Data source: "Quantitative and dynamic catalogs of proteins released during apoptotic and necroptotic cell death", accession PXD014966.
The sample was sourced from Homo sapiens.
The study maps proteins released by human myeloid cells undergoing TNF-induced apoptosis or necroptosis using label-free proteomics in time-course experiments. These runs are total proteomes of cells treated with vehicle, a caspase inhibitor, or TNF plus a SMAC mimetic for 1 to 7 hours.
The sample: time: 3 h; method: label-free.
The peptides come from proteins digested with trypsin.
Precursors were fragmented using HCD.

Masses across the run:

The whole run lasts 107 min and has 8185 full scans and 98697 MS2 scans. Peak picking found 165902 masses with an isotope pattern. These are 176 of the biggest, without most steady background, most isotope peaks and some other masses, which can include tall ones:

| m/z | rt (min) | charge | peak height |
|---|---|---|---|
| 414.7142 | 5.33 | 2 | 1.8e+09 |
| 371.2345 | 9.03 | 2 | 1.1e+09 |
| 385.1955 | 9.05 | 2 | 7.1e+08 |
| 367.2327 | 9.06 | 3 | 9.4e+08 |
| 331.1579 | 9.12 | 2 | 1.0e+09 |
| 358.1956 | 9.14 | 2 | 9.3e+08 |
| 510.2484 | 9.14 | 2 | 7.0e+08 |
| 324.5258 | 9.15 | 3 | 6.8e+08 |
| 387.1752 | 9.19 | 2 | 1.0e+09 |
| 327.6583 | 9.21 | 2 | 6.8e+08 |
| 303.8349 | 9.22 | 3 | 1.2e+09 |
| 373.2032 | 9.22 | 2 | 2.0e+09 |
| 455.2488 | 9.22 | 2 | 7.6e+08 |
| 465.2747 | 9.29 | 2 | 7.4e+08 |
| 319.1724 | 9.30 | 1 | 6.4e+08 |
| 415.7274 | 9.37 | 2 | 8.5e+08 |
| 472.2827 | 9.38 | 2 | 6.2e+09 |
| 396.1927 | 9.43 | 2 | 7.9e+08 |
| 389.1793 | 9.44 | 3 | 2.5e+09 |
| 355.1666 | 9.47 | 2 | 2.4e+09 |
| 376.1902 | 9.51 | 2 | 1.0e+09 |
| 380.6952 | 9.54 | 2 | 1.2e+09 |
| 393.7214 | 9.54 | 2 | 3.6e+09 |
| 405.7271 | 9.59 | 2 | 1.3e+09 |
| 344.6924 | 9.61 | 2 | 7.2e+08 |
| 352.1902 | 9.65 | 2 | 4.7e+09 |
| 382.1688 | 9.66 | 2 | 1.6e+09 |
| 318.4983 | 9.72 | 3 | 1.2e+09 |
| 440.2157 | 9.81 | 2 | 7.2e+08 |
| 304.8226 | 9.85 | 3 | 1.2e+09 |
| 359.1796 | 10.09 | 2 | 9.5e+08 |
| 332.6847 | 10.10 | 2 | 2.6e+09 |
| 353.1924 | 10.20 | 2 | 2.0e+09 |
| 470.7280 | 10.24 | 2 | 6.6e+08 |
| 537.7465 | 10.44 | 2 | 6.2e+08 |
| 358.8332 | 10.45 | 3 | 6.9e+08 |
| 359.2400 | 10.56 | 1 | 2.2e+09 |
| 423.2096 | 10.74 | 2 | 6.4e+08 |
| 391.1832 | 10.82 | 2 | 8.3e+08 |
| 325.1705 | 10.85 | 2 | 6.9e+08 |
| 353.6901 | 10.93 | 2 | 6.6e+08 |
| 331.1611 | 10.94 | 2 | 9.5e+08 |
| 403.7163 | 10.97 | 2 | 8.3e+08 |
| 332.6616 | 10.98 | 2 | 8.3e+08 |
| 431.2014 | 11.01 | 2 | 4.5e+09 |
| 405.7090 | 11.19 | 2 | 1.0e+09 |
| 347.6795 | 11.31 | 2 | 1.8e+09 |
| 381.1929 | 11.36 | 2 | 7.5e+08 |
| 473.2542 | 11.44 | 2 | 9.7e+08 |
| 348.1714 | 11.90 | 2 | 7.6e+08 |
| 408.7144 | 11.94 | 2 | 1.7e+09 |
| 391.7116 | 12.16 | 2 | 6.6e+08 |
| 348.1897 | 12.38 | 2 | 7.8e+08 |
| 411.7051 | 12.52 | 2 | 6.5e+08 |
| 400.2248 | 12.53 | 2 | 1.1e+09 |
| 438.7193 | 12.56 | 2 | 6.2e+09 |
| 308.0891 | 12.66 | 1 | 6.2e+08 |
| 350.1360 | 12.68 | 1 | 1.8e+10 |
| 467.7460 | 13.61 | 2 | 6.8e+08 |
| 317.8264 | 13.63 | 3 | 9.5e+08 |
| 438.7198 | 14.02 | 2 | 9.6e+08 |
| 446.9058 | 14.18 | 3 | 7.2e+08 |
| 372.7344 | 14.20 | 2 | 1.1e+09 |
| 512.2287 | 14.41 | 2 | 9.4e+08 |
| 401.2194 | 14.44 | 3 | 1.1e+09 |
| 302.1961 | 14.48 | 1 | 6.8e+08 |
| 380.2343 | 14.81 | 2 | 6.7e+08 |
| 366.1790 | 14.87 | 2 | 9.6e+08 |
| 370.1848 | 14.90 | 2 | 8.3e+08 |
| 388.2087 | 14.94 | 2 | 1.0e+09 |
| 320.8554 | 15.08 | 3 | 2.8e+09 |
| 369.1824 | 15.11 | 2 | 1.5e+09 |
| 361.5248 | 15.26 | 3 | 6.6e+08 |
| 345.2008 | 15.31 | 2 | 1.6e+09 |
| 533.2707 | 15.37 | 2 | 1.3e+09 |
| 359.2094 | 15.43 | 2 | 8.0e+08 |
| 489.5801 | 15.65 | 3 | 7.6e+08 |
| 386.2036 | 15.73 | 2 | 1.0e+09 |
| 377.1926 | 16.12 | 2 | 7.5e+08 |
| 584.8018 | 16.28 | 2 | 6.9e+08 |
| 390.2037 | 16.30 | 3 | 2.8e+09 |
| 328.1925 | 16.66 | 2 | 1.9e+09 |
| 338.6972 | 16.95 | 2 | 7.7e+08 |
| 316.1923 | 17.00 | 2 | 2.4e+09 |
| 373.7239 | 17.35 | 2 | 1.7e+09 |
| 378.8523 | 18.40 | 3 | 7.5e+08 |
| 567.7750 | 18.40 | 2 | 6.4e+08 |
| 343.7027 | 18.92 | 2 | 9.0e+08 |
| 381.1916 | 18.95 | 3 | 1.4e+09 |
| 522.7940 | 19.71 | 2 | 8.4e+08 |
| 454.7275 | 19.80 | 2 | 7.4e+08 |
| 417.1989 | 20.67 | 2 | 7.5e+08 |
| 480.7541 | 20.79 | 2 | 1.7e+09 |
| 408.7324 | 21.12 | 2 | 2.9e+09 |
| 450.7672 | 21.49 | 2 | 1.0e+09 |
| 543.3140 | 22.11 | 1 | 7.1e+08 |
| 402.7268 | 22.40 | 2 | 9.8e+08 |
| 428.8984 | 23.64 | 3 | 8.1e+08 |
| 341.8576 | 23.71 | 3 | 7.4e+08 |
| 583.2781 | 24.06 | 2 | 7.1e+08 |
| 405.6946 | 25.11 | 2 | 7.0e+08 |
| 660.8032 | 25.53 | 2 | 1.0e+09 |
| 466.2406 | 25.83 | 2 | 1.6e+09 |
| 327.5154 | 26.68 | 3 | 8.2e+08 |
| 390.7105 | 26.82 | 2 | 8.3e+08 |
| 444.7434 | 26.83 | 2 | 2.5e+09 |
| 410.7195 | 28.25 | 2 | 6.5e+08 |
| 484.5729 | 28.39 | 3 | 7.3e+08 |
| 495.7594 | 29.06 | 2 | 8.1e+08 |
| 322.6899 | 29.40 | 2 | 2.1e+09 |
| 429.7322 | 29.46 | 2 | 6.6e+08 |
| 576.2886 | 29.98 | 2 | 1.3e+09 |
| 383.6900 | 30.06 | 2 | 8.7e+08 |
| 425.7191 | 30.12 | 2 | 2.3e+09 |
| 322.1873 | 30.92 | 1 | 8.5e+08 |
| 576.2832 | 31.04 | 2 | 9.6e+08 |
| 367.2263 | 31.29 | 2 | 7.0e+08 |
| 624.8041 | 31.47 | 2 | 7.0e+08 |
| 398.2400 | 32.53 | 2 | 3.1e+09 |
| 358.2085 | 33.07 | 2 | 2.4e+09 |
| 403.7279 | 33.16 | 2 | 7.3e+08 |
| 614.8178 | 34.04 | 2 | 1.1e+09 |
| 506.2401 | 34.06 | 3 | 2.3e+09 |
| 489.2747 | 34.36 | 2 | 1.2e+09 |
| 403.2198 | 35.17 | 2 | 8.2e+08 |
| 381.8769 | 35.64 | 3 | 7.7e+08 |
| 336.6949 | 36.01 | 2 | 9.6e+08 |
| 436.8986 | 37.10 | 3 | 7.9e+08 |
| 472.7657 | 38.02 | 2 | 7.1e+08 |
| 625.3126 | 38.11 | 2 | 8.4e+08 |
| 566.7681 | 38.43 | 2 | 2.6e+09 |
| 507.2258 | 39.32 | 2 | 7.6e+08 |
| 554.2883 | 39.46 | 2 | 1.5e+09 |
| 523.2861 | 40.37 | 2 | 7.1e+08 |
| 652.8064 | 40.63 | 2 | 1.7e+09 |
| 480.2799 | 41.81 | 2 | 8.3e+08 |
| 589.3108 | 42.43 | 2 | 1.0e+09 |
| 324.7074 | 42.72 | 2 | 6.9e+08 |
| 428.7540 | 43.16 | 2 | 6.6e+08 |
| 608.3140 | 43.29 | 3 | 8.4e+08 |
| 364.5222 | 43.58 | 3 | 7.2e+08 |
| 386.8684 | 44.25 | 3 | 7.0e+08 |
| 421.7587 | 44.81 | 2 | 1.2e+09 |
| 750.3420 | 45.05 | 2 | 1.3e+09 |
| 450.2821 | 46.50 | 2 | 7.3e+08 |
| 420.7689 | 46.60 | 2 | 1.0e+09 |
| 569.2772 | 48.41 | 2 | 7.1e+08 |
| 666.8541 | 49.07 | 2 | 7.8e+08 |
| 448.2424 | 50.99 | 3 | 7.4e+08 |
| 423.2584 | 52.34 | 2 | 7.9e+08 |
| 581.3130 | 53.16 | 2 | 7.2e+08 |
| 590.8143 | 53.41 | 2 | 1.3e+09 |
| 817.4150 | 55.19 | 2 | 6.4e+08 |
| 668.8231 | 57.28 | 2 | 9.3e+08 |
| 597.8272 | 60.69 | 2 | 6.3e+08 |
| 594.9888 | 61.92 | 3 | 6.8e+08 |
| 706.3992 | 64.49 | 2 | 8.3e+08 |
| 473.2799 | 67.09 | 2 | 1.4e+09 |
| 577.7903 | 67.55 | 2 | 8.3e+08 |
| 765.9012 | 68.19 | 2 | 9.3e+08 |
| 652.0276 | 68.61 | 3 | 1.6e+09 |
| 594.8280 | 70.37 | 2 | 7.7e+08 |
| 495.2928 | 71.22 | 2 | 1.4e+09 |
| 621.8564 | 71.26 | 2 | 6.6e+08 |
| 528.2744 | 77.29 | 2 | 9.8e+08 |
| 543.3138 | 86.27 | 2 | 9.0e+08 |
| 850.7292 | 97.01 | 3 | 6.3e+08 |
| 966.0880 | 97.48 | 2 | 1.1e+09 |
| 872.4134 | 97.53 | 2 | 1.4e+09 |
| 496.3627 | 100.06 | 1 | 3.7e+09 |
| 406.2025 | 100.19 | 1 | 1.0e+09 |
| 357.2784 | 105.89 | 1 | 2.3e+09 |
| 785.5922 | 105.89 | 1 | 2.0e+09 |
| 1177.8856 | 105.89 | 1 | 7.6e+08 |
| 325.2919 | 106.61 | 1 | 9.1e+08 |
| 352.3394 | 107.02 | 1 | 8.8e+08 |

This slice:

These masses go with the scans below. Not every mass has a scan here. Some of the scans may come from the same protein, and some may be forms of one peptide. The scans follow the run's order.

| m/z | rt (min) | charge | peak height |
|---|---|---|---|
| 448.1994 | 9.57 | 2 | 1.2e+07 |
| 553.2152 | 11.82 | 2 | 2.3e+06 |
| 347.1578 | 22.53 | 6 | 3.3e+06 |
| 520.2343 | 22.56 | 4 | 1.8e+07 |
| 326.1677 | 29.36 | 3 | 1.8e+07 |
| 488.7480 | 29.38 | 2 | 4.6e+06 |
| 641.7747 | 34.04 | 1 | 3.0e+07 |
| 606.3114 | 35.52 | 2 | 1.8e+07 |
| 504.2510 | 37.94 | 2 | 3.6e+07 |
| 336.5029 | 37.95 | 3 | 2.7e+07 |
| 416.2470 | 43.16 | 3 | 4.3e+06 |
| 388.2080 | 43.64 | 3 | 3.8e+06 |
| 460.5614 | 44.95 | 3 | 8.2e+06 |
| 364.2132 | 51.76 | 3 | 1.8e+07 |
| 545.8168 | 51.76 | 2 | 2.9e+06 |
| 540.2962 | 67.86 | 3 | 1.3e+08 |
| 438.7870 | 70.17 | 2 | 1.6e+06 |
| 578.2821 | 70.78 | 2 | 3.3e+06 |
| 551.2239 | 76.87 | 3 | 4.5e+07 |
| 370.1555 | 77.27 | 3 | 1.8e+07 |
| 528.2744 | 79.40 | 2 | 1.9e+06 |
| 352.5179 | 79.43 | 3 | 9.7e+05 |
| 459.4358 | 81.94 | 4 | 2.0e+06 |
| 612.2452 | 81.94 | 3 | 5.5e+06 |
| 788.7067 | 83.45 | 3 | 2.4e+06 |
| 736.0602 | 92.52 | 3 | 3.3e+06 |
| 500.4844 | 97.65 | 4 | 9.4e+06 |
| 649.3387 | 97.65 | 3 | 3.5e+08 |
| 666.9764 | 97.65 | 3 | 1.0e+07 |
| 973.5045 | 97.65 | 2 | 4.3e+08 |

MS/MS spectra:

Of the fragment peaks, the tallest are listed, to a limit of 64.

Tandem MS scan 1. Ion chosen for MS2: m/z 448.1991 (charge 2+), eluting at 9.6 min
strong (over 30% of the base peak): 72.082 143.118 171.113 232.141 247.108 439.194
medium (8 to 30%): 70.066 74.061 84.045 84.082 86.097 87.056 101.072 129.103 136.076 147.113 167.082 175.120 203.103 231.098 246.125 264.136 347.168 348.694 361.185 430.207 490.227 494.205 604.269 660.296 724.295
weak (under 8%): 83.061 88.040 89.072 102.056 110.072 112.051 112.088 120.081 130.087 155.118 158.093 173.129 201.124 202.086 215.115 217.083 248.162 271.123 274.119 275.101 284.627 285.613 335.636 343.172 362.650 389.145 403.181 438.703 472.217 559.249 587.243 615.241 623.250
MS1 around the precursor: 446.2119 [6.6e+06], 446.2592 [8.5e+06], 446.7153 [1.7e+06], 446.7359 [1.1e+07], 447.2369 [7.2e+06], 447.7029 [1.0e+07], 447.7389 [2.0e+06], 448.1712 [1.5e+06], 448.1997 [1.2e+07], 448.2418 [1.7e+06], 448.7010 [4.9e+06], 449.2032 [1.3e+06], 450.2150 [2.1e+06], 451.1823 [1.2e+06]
Annotation:
175.120 y1
232.141 y2
361.185 y3
490.227 y4
604.269 y5
158.093 y1-NH3
215.115 y2-NH3
343.172 y3-H2O
472.217 y4-H2O
587.243 y5-NH3
274.119 b2-H2O
275.101 b2-NH3
389.145 b3-NH3
101.072 a1
264.136 a2
439.194 prec-H2O 2+
84.045 immonium E-H2O
87.056 immonium N
102.056 immonium E
112.088 immonium R-NH3
136.076 immonium Y
Peptide call: QYNEEGR
Est. probability: 99%
Source protein: Heterogeneous nuclear ribonucleoprotein U-like protein 1 (HNRNPUL1, Q9BUJ2)

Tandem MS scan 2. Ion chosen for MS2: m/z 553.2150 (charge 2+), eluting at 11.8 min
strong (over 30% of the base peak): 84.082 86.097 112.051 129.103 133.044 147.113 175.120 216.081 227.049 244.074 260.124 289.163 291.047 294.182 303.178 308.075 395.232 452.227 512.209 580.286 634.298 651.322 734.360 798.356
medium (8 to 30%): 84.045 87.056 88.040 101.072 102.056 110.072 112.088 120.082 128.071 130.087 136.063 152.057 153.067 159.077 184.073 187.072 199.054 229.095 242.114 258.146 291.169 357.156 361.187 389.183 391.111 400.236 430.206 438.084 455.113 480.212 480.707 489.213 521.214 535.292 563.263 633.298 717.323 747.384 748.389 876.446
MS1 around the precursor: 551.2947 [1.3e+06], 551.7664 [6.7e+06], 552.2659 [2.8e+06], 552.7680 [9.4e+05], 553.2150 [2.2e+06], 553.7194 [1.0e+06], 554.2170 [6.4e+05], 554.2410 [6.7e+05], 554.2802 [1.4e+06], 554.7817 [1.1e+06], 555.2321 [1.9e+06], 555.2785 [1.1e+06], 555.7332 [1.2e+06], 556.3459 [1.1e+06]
Annotation:
175.120 y1
289.163 y2
452.227 y3
580.286 y4
651.322 y5
798.356 y6
308.075 b2
455.113 b3
563.263 y4-NH3
634.298 y5-NH3
734.360 y6-CH4SO
244.074 b2-CH4SO
391.111 b3-CH4SO
133.044 a1
521.214 prec-CH4SO 2+
84.045 immonium Q-NH3
87.056 immonium N
101.072 immonium Q
112.088 immonium R-NH3
Peptide call: C[+57.0215]M[+15.9949]M[+15.9949]AQYNR
Est. probability: 99%
Source protein: Stress-induced-phosphoprotein 1 (STIP1, P31948)

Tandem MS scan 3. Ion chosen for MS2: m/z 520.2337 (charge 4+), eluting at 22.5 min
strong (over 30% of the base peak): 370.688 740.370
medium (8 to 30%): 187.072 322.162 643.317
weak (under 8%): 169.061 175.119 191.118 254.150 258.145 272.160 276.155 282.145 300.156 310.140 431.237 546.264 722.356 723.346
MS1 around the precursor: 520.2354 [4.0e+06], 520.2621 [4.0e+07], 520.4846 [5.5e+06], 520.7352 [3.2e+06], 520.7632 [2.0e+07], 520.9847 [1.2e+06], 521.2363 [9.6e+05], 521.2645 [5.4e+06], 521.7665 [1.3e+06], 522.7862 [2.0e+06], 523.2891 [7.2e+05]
Annotation:
276.155 y2
258.145 y2-H2O
191.118 a2
Peptide call: FAAGHDAEGSHSHVHFDEK
Est. probability: 60%
Source protein: Adipose-secreted signaling protein (ADISSP, Q9GZN8), if the peptide is right
Looks chimeric with: EGIPPDQQR, 2+, precursor 520.26. Ions: y1 175.119, b2 187.072, b3 300.156, y3 431.237, y4 546.264, y5 643.317, y6 740.370

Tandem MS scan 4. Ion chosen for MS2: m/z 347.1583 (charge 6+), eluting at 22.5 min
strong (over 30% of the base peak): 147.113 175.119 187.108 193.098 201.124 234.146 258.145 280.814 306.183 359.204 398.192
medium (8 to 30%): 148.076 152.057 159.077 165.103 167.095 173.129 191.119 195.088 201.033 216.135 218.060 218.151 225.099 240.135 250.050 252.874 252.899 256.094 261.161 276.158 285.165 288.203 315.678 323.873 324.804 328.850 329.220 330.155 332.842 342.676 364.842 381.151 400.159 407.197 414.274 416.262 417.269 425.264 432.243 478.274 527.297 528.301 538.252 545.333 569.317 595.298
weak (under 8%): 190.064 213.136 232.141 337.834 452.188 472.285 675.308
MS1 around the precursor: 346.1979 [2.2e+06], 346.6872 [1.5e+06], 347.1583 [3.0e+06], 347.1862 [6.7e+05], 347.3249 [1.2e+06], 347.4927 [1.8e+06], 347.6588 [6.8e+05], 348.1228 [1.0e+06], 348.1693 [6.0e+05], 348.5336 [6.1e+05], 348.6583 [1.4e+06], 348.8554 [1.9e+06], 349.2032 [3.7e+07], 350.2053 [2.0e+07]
Annotation:
147.113 y1
276.158 y2
538.252 y4
675.308 y5
258.145 y2-H2O
191.119 a2
Peptide call: FAAGHDAEGSHSHVHFDEK
Est. probability: 60%
Source protein: Adipose-secreted signaling protein (ADISSP, Q9GZN8), if the peptide is right

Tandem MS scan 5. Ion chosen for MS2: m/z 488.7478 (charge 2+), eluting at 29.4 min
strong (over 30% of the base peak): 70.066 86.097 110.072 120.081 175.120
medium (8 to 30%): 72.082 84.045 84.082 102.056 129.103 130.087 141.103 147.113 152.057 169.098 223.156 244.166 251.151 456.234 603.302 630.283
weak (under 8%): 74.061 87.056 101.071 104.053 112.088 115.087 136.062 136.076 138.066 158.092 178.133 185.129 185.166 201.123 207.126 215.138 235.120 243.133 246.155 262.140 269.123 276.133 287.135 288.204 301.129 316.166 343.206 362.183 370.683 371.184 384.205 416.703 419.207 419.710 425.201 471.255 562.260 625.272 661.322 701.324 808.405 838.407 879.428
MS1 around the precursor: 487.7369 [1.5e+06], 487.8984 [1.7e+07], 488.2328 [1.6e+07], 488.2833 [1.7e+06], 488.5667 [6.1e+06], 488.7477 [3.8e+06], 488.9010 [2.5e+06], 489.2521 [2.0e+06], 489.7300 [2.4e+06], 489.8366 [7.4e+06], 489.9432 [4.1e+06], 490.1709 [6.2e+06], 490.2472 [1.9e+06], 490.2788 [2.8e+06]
Annotation:
147.113 y1
262.140 y2
425.201 y3
562.260 y4
661.322 y5
808.405 y6
879.428 y7
169.098 b2
316.166 b3
129.103 y1-H2O
130.087 y1-NH3
141.103 a2
301.129 int HY
384.205 int FVH
70.066 immonium P
72.082 immonium V
84.082 immonium K-NH3
110.072 immonium H
120.081 immonium F
136.076 immonium Y
Peptide call: PAFVHYDK
Est. probability: 95%
Source protein: Proline-, glutamic acid- and leucine-rich protein 1 (PELP1, Q8IZL8)

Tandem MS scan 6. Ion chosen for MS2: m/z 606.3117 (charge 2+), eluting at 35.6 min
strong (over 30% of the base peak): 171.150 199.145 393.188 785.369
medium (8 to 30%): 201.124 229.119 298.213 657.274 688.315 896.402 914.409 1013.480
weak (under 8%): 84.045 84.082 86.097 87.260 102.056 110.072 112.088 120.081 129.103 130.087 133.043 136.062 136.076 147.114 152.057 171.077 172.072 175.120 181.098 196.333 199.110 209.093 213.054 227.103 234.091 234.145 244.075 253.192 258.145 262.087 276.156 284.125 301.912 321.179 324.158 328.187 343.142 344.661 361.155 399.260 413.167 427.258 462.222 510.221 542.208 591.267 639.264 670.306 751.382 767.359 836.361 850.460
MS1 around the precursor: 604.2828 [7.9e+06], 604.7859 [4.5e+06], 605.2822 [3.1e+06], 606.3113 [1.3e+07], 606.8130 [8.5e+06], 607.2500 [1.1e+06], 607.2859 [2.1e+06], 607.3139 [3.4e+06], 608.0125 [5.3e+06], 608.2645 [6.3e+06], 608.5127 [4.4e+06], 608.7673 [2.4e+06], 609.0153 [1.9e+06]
Annotation:
147.114 y1
276.156 y2
462.222 y4
591.267 y5
688.315 y6
344.661 y6 2+
785.369 y7
393.188 y7 2+
914.409 y8
1013.480 y9
199.145 b2
298.213 b3
427.258 b4
129.103 y1-H2O
130.087 y1-NH3
258.145 y2-H2O
670.306 y6-H2O
767.359 y7-H2O
896.402 y8-H2O
171.150 a2
399.260 a4
199.110 int EP-CO
201.124 int VE-CO
209.093 int EP-H2O
227.103 int EP
229.119 int VE
284.125 int PEG
324.158 int EPP
328.187 int VVE
413.167 int PEGE
510.221 int PPEGE
542.208 int PEGEE
639.264 int PPEGEE
84.045 immonium E-H2O
84.082 immonium K-NH3
102.056 immonium E
Peptide call: VVVEPPEGEEK
Est. probability: 99%
Source protein: Chromodomain-helicase-DNA-binding protein 4 (CHD4, Q14839)

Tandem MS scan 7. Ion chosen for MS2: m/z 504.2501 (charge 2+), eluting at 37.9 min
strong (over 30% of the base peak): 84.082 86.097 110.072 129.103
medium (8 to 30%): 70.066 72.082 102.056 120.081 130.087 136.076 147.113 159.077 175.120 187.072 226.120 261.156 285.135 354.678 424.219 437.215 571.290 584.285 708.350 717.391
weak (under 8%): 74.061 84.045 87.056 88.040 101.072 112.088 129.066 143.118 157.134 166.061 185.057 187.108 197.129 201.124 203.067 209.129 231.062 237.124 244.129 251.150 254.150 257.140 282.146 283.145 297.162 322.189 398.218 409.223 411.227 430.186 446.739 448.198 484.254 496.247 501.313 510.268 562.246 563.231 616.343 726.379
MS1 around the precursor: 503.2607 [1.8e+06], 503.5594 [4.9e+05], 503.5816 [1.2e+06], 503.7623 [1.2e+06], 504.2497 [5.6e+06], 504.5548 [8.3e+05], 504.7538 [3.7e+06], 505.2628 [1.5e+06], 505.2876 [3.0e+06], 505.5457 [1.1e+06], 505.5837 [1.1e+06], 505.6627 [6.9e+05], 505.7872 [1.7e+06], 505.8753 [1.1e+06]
Annotation:
147.113 y1
261.156 y2
424.219 y3
571.290 y4
708.350 y5
354.678 y5 2+
446.739 y7 2+
187.072 b2
437.215 b4
584.285 b5
129.103 y1-H2O
130.087 y1-NH3
244.129 y2-NH3
282.146 b3-H2O
88.040 a1
159.077 a2
409.223 a4
251.150 int IH
257.140 int HF-CO
285.135 int HF
322.189 int AIH
398.218 int IHF
448.198 int HFY
562.246 int HFYN
84.082 immonium K-NH3
86.097 immonium L/I
87.056 immonium N
110.072 immonium H
120.081 immonium F
136.076 immonium Y
Peptide call: DAIHFYNK
Est. probability: 99%
Source protein: Stress-induced-phosphoprotein 1 (STIP1, P31948)

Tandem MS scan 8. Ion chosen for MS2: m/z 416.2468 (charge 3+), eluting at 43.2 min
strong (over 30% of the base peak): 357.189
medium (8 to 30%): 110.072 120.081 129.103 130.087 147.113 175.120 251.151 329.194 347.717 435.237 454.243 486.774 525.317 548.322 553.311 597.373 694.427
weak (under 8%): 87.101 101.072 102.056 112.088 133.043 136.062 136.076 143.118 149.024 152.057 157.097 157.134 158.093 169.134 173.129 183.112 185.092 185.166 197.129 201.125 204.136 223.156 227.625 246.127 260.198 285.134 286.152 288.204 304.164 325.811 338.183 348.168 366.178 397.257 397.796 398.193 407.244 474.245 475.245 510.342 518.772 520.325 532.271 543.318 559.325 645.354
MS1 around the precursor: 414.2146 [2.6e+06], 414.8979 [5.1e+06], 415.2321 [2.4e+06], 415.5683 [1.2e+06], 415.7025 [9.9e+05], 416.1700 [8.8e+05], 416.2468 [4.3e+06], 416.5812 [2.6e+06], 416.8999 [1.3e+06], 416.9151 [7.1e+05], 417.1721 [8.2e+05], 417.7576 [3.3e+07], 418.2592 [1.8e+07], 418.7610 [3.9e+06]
Annotation:
147.113 y1
260.198 y2
397.257 y3
510.342 y4
597.373 y5
694.427 y6
347.717 y6 2+
286.152 b2
357.189 b3
454.243 b4
227.625 b4 2+
553.311 b5
129.103 y1-H2O
130.087 y1-NH3
329.194 a3
525.317 a5
157.097 int PS-CO
169.134 int PV-CO
173.129 int SL-CO
183.112 int SL-H2O
185.092 int PS
197.129 int PV
201.125 int SL
223.156 int LH-CO
251.151 int LH
338.183 int SLH
435.237 int PSLH
548.322 int PSLHL
102.056 immonium E
110.072 immonium H
112.088 immonium R-NH3
Peptide call: REAPVPSLHLK
Est. probability: 99%
Source protein: Adipose-secreted signaling protein (ADISSP, Q9GZN8)

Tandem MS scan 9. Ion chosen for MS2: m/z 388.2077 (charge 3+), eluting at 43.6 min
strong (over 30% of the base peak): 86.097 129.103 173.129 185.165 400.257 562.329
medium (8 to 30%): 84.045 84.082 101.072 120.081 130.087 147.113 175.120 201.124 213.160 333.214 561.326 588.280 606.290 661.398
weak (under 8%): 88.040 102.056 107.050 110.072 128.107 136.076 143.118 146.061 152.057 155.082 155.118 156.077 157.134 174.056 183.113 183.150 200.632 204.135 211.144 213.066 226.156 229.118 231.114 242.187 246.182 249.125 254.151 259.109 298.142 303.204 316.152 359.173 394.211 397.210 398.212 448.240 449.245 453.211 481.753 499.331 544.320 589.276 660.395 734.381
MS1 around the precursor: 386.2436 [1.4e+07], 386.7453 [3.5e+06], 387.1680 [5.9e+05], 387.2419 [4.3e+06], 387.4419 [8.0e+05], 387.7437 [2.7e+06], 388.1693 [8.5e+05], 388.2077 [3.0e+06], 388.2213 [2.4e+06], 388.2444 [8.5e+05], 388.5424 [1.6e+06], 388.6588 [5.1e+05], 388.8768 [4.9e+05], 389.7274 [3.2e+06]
Annotation:
147.113 y1
204.135 y2
394.211 y3
606.290 y5
734.381 y6
481.753 y8 2+
201.124 b2
316.152 b3
129.103 y1-H2O
130.087 y1-NH3
588.280 y5-H2O
183.113 b2-H2O
298.142 b3-H2O
173.129 a2
84.082 immonium K-NH3
86.097 immonium L/I
88.040 immonium D
Peptide call: TVDLKPDW[+3.9949]GK
Est. probability: 90%
Source protein: Stress-induced-phosphoprotein 1 (STIP1, P31948)

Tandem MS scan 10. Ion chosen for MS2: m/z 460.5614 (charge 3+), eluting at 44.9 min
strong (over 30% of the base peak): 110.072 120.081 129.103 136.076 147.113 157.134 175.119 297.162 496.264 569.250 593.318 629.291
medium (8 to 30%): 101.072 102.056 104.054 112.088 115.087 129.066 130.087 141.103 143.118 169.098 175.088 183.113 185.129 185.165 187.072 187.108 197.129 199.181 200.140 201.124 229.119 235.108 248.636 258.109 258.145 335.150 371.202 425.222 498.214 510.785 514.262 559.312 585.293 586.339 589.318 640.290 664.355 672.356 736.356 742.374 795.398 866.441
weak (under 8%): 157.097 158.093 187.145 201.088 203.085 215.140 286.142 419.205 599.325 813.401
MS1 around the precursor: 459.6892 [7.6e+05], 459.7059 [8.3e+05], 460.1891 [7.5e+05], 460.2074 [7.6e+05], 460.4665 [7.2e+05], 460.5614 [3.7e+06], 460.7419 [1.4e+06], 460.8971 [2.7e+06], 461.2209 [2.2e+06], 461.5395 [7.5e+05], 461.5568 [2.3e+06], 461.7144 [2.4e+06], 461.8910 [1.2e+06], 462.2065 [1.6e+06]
Annotation:
175.119 y1
496.264 y4
248.636 y4 2+
593.318 y5
297.162 y5 2+
664.355 y6
795.398 y7
866.441 y8
229.119 b2
585.293 b6
158.093 y1-NH3
201.124 a2
258.109 int GEA
286.142 int VGE
419.205 int PPSH
102.056 immonium E
104.054 immonium M
110.072 immonium H
112.088 immonium R-NH3
Peptide call: LDVGEAMAPPSHR
Est. probability: 99%
Source protein: Proline-, glutamic acid- and leucine-rich protein 1 (PELP1, Q8IZL8)

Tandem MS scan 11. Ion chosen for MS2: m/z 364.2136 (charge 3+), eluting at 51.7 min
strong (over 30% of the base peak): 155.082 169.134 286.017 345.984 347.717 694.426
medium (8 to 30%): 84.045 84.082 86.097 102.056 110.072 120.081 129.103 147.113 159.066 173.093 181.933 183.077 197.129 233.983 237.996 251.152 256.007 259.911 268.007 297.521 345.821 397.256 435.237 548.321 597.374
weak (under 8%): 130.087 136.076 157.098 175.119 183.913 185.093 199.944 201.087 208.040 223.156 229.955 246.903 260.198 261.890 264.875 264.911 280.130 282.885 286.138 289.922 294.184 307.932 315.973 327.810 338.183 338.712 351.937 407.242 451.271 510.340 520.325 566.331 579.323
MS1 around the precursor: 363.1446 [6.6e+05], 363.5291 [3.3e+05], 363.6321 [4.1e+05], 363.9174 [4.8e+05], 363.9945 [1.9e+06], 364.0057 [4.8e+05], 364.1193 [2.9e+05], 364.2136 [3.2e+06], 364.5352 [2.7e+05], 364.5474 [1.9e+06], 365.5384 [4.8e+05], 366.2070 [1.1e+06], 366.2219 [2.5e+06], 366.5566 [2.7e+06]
Compared with scan 8, this peptide measures about 156.10 Da lighter. Recurring here: that scan's y1, y2, y3, y4, y5, y6 and y6 2+. Moved by the same mass: that scan's b3 to 201.087 (b2 here).
Annotation:
147.113 y1
260.198 y2
397.256 y3
510.340 y4
597.374 y5
694.426 y6
347.717 y6 2+
297.521 y8 3+
201.087 b2
129.103 y1-H2O
130.087 y1-NH3
338.712 y6-H2O 2+
183.077 b2-H2O
280.130 b3-H2O
102.056 a1
173.093 a2
294.184 int PVP
338.183 int SLH
435.237 int PSLH
451.271 int SLHL
548.321 int PSLHL
84.045 immonium E-H2O
84.082 immonium K-NH3
86.097 immonium L/I
110.072 immonium H
Peptide call: EAPVPSLHLK
Est. probability: 99%
Source protein: Adipose-secreted signaling protein (ADISSP, Q9GZN8)

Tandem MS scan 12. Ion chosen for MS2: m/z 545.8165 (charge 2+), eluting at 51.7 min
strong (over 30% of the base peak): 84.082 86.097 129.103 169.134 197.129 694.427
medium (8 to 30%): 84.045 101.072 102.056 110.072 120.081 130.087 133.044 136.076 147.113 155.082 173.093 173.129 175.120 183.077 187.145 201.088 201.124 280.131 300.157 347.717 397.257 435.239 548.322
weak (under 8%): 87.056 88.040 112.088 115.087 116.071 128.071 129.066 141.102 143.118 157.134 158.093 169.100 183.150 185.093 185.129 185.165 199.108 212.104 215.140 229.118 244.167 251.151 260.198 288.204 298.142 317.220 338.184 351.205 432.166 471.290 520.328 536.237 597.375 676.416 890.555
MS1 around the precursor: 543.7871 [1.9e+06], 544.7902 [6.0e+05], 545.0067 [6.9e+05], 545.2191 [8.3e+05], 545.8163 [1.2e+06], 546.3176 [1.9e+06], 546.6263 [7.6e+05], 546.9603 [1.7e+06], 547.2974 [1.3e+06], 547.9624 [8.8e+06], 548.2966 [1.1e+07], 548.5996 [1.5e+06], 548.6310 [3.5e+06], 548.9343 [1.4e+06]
The same neutral mass as scan 11, at another charge and at about the same time. Recurring here: that scan's b2, y1, y2, y3, y5, y6 and y6 2+.
Annotation:
147.113 y1
260.198 y2
397.257 y3
597.375 y5
694.427 y6
347.717 y6 2+
890.555 y8
201.088 b2
298.142 b3
129.103 y1-H2O
130.087 y1-NH3
676.416 y6-H2O
183.077 b2-H2O
280.131 b3-H2O
102.056 a1
173.093 a2
141.102 int AP-CO
169.100 int AP
169.134 int PV-CO
173.129 int SL-CO
185.093 int PS
197.129 int PV
201.124 int SL
251.151 int LH
338.184 int SLH
435.239 int PSLH
548.322 int PSLHL
84.045 immonium E-H2O
84.082 immonium K-NH3
86.097 immonium L/I
110.072 immonium H
Peptide call: EAPVPSLHLK
Est. probability: 99%
Source protein: Adipose-secreted signaling protein (ADISSP, Q9GZN8)

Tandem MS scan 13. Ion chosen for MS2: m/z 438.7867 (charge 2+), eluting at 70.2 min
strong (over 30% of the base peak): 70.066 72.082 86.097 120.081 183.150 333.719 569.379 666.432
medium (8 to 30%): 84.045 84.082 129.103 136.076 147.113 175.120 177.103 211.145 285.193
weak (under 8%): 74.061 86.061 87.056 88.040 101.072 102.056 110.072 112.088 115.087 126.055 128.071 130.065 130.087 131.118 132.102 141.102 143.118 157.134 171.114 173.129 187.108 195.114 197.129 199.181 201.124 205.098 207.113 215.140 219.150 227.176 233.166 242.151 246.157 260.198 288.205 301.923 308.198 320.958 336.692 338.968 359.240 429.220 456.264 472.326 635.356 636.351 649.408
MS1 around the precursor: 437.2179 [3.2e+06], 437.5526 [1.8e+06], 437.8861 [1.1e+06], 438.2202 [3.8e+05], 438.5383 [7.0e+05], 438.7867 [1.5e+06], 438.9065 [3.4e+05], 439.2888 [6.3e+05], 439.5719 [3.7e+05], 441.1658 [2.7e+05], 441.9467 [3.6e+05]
Annotation:
175.120 y1
246.157 y2
359.240 y3
472.326 y4
569.379 y5
285.193 y5 2+
666.432 y6
333.719 y6 2+
211.145 b2
308.198 b3
649.408 y6-NH3
183.150 a2
195.114 int PP
199.181 int LL-CO
227.176 int LL
70.066 immonium P
86.097 immonium L/I
112.088 immonium R-NH3
Peptide call: PLPPLLAR
Est. probability: 99%
Source protein: Chromodomain-helicase-DNA-binding protein 4 (CHD4, Q14839) (or a close relative)

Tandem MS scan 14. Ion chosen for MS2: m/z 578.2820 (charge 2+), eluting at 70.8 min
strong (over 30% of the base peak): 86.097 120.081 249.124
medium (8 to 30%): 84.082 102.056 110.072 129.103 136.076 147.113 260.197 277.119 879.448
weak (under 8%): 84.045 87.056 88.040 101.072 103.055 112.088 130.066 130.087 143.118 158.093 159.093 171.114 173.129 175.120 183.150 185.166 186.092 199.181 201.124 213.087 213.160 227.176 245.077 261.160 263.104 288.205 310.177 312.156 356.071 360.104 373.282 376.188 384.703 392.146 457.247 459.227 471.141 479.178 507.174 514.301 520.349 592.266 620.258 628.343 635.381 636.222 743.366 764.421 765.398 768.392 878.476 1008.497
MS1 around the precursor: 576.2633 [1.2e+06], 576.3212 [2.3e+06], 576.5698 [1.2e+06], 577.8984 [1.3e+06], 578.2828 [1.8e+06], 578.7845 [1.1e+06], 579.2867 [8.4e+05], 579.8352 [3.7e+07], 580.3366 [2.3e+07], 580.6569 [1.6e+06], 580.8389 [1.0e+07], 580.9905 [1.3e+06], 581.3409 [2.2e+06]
Annotation:
147.113 y1
260.197 y2
373.282 y3
520.349 y4
635.381 y5
764.421 y6
879.448 y7
1008.497 y8
277.119 b2
392.146 b3
636.222 b5
129.103 y1-H2O
130.087 y1-NH3
249.124 a2
199.181 int IL-CO
227.176 int IL
245.077 int ED
261.160 int FI
263.104 int N[+0.9840]F
360.104 int DEN[+0.9840]
376.188 int N[+0.9840]FI
507.174 int DEN[+0.9840]F
84.045 immonium E-H2O
84.082 immonium K-NH3
86.097 immonium L/I
88.040 immonium D
102.056 immonium E
120.081 immonium F
Peptide call: FEDEN[+0.9840]FILK
Est. probability: 99%
Source protein: Peptidyl-prolyl cis-trans isomerase A (PPIA, P62937)

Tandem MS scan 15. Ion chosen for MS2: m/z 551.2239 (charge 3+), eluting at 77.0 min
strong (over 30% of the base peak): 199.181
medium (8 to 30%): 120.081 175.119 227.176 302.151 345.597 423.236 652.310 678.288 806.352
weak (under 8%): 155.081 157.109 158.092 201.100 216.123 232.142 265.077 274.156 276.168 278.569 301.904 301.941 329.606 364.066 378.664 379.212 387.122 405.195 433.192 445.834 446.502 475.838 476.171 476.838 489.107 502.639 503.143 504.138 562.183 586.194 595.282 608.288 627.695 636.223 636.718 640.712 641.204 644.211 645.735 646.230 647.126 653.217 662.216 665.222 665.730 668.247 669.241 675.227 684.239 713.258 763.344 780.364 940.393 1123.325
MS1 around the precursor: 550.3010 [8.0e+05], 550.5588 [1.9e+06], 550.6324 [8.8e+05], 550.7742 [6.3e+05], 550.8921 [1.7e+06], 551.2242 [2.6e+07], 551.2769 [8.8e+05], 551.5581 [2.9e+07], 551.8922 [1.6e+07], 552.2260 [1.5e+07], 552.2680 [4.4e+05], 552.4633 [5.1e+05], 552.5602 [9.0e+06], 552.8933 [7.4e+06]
Annotation: none
Peptide call: not identified

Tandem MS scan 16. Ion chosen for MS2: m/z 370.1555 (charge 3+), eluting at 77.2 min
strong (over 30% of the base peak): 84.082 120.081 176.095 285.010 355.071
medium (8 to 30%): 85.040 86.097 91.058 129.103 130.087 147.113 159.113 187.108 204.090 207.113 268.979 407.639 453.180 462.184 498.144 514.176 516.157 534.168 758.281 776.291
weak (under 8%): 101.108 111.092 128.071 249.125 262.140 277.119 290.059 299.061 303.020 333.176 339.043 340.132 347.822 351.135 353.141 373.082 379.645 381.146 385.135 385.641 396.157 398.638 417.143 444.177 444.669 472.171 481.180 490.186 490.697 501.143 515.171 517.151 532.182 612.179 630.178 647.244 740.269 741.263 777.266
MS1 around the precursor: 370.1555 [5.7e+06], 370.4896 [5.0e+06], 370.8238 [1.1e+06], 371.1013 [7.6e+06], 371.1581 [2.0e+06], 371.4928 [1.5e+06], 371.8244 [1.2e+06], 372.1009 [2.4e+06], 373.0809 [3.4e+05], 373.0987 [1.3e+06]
Annotation:
147.113 y1
262.140 y2
333.176 y3
187.108 b2
776.291 b6
129.103 y1-H2O
130.087 y1-NH3
758.281 b6-H2O
159.113 a2
84.082 immonium K-NH3
86.097 immonium L/I
101.108 immonium K
120.081 immonium F
Peptide call: VSFELFADK and an iron(III) ion in place of three protons (+52.911 Da), position not fixed by the fragments
Est. probability: 35%
Source protein: Peptidyl-prolyl cis-trans isomerase A (PPIA, P62937), if the peptide is right

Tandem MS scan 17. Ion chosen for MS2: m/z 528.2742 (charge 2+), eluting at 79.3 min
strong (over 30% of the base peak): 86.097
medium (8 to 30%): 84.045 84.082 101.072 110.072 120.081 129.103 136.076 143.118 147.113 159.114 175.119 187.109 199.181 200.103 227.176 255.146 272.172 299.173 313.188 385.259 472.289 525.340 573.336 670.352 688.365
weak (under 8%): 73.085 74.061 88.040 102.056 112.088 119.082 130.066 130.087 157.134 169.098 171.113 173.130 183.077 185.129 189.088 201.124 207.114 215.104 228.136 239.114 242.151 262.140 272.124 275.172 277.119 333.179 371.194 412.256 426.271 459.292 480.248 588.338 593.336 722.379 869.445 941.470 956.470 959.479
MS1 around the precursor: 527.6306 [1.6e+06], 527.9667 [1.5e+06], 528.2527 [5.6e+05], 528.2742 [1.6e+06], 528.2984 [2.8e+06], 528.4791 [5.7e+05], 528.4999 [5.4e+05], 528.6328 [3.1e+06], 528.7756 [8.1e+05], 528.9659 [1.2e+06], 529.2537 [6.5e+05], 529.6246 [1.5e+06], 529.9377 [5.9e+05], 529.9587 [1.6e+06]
Annotation:
147.113 y1
262.140 y2
333.179 y3
480.248 y4
593.336 y5
722.379 y6
869.445 y7
956.470 y8
187.109 b2
129.103 y1-H2O
130.087 y1-NH3
169.098 b2-H2O
159.114 a2
84.045 immonium E-H2O
84.082 immonium K-NH3
86.097 immonium L/I
88.040 immonium D
102.056 immonium E
120.081 immonium F
Peptide call: VSFELFADK
Est. probability: 99%
Source protein: Peptidyl-prolyl cis-trans isomerase A (PPIA, P62937)
Looks chimeric with: ILAQVVGDVDTSLPR, 3+, precursor 528.30. Ions: y1 175.119, b2 227.176, y2 272.172, y3 385.259, b4 426.271, y4 472.289, b5 525.340, y5 573.336, y6 688.365, y9 959.479

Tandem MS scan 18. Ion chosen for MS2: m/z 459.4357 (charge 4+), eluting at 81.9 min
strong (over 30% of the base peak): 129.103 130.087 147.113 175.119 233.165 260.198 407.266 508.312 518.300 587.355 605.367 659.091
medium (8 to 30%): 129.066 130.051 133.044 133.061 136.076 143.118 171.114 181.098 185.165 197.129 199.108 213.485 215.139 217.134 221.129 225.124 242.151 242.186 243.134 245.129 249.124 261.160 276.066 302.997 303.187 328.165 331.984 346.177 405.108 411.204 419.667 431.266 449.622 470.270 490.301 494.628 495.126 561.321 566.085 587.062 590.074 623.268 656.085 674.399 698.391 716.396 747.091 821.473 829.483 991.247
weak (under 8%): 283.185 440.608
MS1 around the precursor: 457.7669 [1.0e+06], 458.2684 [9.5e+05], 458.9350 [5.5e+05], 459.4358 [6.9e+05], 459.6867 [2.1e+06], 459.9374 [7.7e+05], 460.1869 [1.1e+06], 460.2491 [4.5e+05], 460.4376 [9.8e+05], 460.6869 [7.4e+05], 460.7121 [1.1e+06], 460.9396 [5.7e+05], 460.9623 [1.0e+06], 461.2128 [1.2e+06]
Annotation:
147.113 y1
260.198 y2
407.266 y3
508.312 y4
605.367 y5
303.187 y5 2+
276.066 b2
405.108 b3
587.062 b4
747.091 b5
129.103 y1-H2O
130.087 y1-NH3
242.186 y2-H2O
490.301 y4-H2O
587.355 y5-H2O
716.396 y6-H2O
829.483 y7-H2O
328.165 int PTF-H2O
346.177 int PTF
133.044 immonium C(cam)
Peptide call: DC[+57.0215]EEC[+57.0215]IQLEPTFIK plus an iron(III) ion in place of three protons (+52.911 Da), site not determined
Est. probability: 90%
Source protein: Stress-induced-phosphoprotein 1 (STIP1, P31948)

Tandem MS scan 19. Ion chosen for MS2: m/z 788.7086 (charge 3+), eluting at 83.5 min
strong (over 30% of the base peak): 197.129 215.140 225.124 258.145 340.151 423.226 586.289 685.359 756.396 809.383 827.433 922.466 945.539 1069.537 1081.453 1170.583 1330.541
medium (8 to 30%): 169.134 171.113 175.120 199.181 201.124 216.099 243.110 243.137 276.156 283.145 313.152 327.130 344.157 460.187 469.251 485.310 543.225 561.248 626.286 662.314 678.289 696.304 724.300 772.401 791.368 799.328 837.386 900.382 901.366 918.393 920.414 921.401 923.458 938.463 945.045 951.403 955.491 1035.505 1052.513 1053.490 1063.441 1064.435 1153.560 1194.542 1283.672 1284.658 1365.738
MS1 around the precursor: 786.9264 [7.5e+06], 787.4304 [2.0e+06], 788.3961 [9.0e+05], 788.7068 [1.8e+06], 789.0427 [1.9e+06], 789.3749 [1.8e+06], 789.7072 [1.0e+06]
Annotation:
276.156 y2
423.226 y3
586.289 y4
685.359 y5
756.396 y6
827.433 y7
955.491 y8
1069.537 y9
1170.583 y10
1283.672 y11
243.137 b2
918.393 b8
1081.453 b9
1194.542 b10
258.145 y2-H2O
938.463 y8-NH3
1052.513 y9-NH3
1153.560 y10-NH3
225.124 b2-H2O
340.151 b3-H2O
799.328 b7-H2O
900.382 b8-H2O
901.366 b8-NH3
1063.441 b9-H2O
1064.435 b9-NH3
215.140 a2
171.113 int AV
216.099 int TN
243.110 int NQ
313.152 int PTN
344.157 int TNQ
460.187 int PTNM[+15.9949]
724.300 int PTNM[+15.9949]TY
Peptide call: ELDPTNM[+15.9949]TYITNQAAVYFEK
Est. probability: 99%
Source protein: Stress-induced-phosphoprotein 1 (STIP1, P31948)

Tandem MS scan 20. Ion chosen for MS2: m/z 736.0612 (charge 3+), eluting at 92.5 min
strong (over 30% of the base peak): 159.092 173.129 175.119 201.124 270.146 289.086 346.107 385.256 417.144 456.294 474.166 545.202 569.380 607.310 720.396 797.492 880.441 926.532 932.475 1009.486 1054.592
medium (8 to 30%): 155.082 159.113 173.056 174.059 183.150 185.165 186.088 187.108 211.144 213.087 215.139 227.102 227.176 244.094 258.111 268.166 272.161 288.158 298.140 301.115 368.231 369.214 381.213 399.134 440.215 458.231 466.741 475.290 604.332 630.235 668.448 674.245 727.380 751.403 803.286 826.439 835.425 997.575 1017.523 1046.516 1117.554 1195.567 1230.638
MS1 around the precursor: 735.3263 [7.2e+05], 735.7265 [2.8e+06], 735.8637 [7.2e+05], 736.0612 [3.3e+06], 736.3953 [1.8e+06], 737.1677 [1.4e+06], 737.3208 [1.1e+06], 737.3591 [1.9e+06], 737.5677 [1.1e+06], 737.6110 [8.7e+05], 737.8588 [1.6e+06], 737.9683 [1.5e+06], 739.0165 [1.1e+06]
Annotation: none
Peptide call: not identified
Some peaks fit a peptide that may have been co-isolated: AGFWEEFESLQK, 2+, precursor 735.85. Ions: y4 475.290, y5 604.332, y6 751.403, y7 880.441, y8 1009.486, y9 1195.567

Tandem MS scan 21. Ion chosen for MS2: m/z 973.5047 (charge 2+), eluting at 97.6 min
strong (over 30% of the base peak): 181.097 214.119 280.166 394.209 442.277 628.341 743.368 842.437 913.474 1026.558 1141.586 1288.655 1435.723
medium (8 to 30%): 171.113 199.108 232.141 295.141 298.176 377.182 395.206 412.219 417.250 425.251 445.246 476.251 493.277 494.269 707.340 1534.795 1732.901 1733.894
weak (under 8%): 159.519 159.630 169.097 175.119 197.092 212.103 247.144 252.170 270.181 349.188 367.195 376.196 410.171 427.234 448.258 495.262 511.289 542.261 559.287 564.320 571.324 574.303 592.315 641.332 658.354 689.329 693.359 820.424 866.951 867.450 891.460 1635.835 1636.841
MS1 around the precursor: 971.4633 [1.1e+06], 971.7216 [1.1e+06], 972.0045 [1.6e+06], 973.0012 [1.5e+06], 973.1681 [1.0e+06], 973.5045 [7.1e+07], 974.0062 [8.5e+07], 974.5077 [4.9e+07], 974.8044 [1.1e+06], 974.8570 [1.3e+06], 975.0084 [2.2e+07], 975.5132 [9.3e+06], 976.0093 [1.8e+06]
Annotation:
175.119 y1
232.141 y2
442.277 y4
571.324 y5
628.341 y6
743.368 y7
842.437 y8
913.474 y9
1026.558 y10
1141.586 y11
1288.655 y12
1435.723 y13
1534.795 y14
1635.835 y15
1732.901 y16
866.951 y16 2+
214.119 b2
412.219 b4
511.289 b5
658.354 b6
425.251 y4-NH3
197.092 b2-NH3
394.209 b4-H2O
493.277 b5-H2O
641.332 b6-NH3
171.113 int AV
181.097 int PT-H2O
199.108 int PT
212.103 int NP
247.144 int VF
280.166 int PTV-H2O
298.176 int PTV
410.171 int FFD
445.246 int PTVF
495.262 int TVFF
592.315 int PTVFF
707.340 int PTVFFD
867.450 y16 2+ isotope
1636.841 y15 isotope
1733.894 y16 isotope
Peptide call: VNPTVFFDIAVDGEPLGR
Est. probability: 99%
Source protein: Peptidyl-prolyl cis-trans isomerase A (PPIA, P62937)

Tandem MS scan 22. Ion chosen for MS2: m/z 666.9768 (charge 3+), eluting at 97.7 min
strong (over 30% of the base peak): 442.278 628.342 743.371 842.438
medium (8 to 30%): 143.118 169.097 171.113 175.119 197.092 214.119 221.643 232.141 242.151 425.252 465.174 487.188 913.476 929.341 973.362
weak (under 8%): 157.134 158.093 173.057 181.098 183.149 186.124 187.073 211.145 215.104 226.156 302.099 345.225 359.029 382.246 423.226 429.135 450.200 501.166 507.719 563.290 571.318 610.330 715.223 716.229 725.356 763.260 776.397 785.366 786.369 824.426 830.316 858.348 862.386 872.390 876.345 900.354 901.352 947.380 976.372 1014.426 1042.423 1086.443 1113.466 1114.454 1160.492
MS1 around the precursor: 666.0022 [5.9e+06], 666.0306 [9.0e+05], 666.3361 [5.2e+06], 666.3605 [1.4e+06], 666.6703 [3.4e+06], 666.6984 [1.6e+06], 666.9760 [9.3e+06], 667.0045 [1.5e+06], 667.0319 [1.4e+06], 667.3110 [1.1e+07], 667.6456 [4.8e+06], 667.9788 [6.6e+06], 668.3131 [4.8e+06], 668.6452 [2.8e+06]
Compared with scan 21, the neutral mass is about 52.91 Da heavier. Recurring here: scan 21's y1, y2, y4, y5, y6, y7, y8 and y9.
Annotation:
175.119 y1
232.141 y2
345.225 y3
442.278 y4
221.643 y4 2+
571.318 y5
628.342 y6
743.371 y7
842.438 y8
913.476 y9
214.119 b2
973.362 b8
1086.443 b9
158.093 y1-NH3
425.252 y4-NH3
610.330 y6-H2O
725.356 y7-H2O
824.426 y8-H2O
197.092 b2-NH3
186.124 a2
143.118 int AV-CO
171.113 int AV
173.057 int DG
183.149 int PL-CO
187.073 int GE
211.145 int PL
215.104 int VD
302.099 int DGE
Peptide call: VNPTVFFDIAVDGEPLGR plus an iron(III) ion in place of three protons (+52.911 Da), site not determined
Est. probability: 90%
Source protein: Peptidyl-prolyl cis-trans isomerase A (PPIA, P62937)

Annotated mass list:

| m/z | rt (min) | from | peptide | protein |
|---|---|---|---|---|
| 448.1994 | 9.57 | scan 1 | QYNEEGR | HNRNPUL1 |
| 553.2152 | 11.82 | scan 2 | C[+57.0215]M[+15.9949]M[+15.9949]AQYNR | STIP1 |
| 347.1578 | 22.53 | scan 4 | FAAGHDAEGSHSHVHFDEK (uncertain) | ADISSP, if the peptide is right |
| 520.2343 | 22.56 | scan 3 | FAAGHDAEGSHSHVHFDEK (uncertain) | ADISSP, if the peptide is right |
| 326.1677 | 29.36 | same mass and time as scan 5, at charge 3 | PAFVHYDK | PELP1 |
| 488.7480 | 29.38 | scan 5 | PAFVHYDK | PELP1 |
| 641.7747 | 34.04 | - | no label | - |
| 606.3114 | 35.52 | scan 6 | VVVEPPEGEEK | CHD4 |
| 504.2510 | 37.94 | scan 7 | DAIHFYNK | STIP1 |
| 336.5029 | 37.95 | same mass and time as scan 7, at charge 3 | DAIHFYNK | STIP1 |
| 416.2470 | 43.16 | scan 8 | REAPVPSLHLK | ADISSP |
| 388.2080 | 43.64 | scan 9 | TVDLKPDW[+3.9949]GK | STIP1 |
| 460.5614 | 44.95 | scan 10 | LDVGEAMAPPSHR | PELP1 |
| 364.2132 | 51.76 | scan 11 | EAPVPSLHLK | ADISSP |
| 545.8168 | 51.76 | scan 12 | EAPVPSLHLK | ADISSP |
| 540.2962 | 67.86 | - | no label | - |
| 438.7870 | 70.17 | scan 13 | PLPPLLAR | CHD4 (or a close relative) |
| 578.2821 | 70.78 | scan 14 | FEDEN[+0.9840]FILK | PPIA |
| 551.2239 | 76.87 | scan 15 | no label | - |
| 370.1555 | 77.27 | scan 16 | VSFELFADK plus an iron(III) ion in place of three protons (+52.911 Da), site not determined (only a guess) | PPIA, if the peptide is right |
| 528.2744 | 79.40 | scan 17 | VSFELFADK | PPIA |
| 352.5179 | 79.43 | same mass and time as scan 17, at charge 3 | VSFELFADK | PPIA |
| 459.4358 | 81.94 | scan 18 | DC[+57.0215]EEC[+57.0215]IQLEPTFIK + an iron(III) ion in place of three protons (+52.911 Da) (site open) | STIP1 |
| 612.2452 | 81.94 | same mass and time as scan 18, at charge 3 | DC[+57.0215]EEC[+57.0215]IQLEPTFIK + an iron(III) ion in place of three protons (+52.911 Da) (site open) | STIP1 |
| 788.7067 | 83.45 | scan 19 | ELDPTNM[+15.9949]TYITNQAAVYFEK | STIP1 |
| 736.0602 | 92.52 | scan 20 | no label | - |
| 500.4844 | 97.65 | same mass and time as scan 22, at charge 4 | VNPTVFFDIAVDGEPLGR + an iron(III) ion in place of three protons (+52.911 Da) (site open) | PPIA |
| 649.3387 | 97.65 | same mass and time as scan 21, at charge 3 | VNPTVFFDIAVDGEPLGR | PPIA |
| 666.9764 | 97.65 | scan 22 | VNPTVFFDIAVDGEPLGR, carrying an iron(III) ion in place of three protons (+52.911 Da) at an undetermined site | PPIA |
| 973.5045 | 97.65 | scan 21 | VNPTVFFDIAVDGEPLGR | PPIA |

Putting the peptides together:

- Scans 2, 7, 9, 18 and 19: 5 peptides of Stress-induced-phosphoprotein 1 (STIP1, P31948). These scans cover residues 64-73, 253-272, 318-325, 416-429 and 471-478 of its 543 residues.
- Scans 5 and 10: 2 peptides of Proline-, glutamic acid- and leucine-rich protein 1 (PELP1, Q8IZL8). These scans cover residues 499-511 and 763-770 of its 1130 residues.
- Scans 6 and 13: 2 peptides of Chromodomain-helicase-DNA-binding protein 4 (CHD4, Q14839). These scans cover residues 1399-1406 and 1607-1617 of its 1912 residues. 1 of the peptides could also come from a close relative.
- Scans 8, 11 and 12: 2 peptides of Adipose-secreted signaling protein (ADISSP, Q9GZN8). These scans cover residues 81-91 of its 174 residues. Scans 3 and 4 may belong here too.
- Scans 14, 17, 21 and 22: 3 peptides of Peptidyl-prolyl cis-trans isomerase A (PPIA, P62937). These scans cover residues 2-28 and 83-91 of its 165 residues. Scan 16 may belong here too.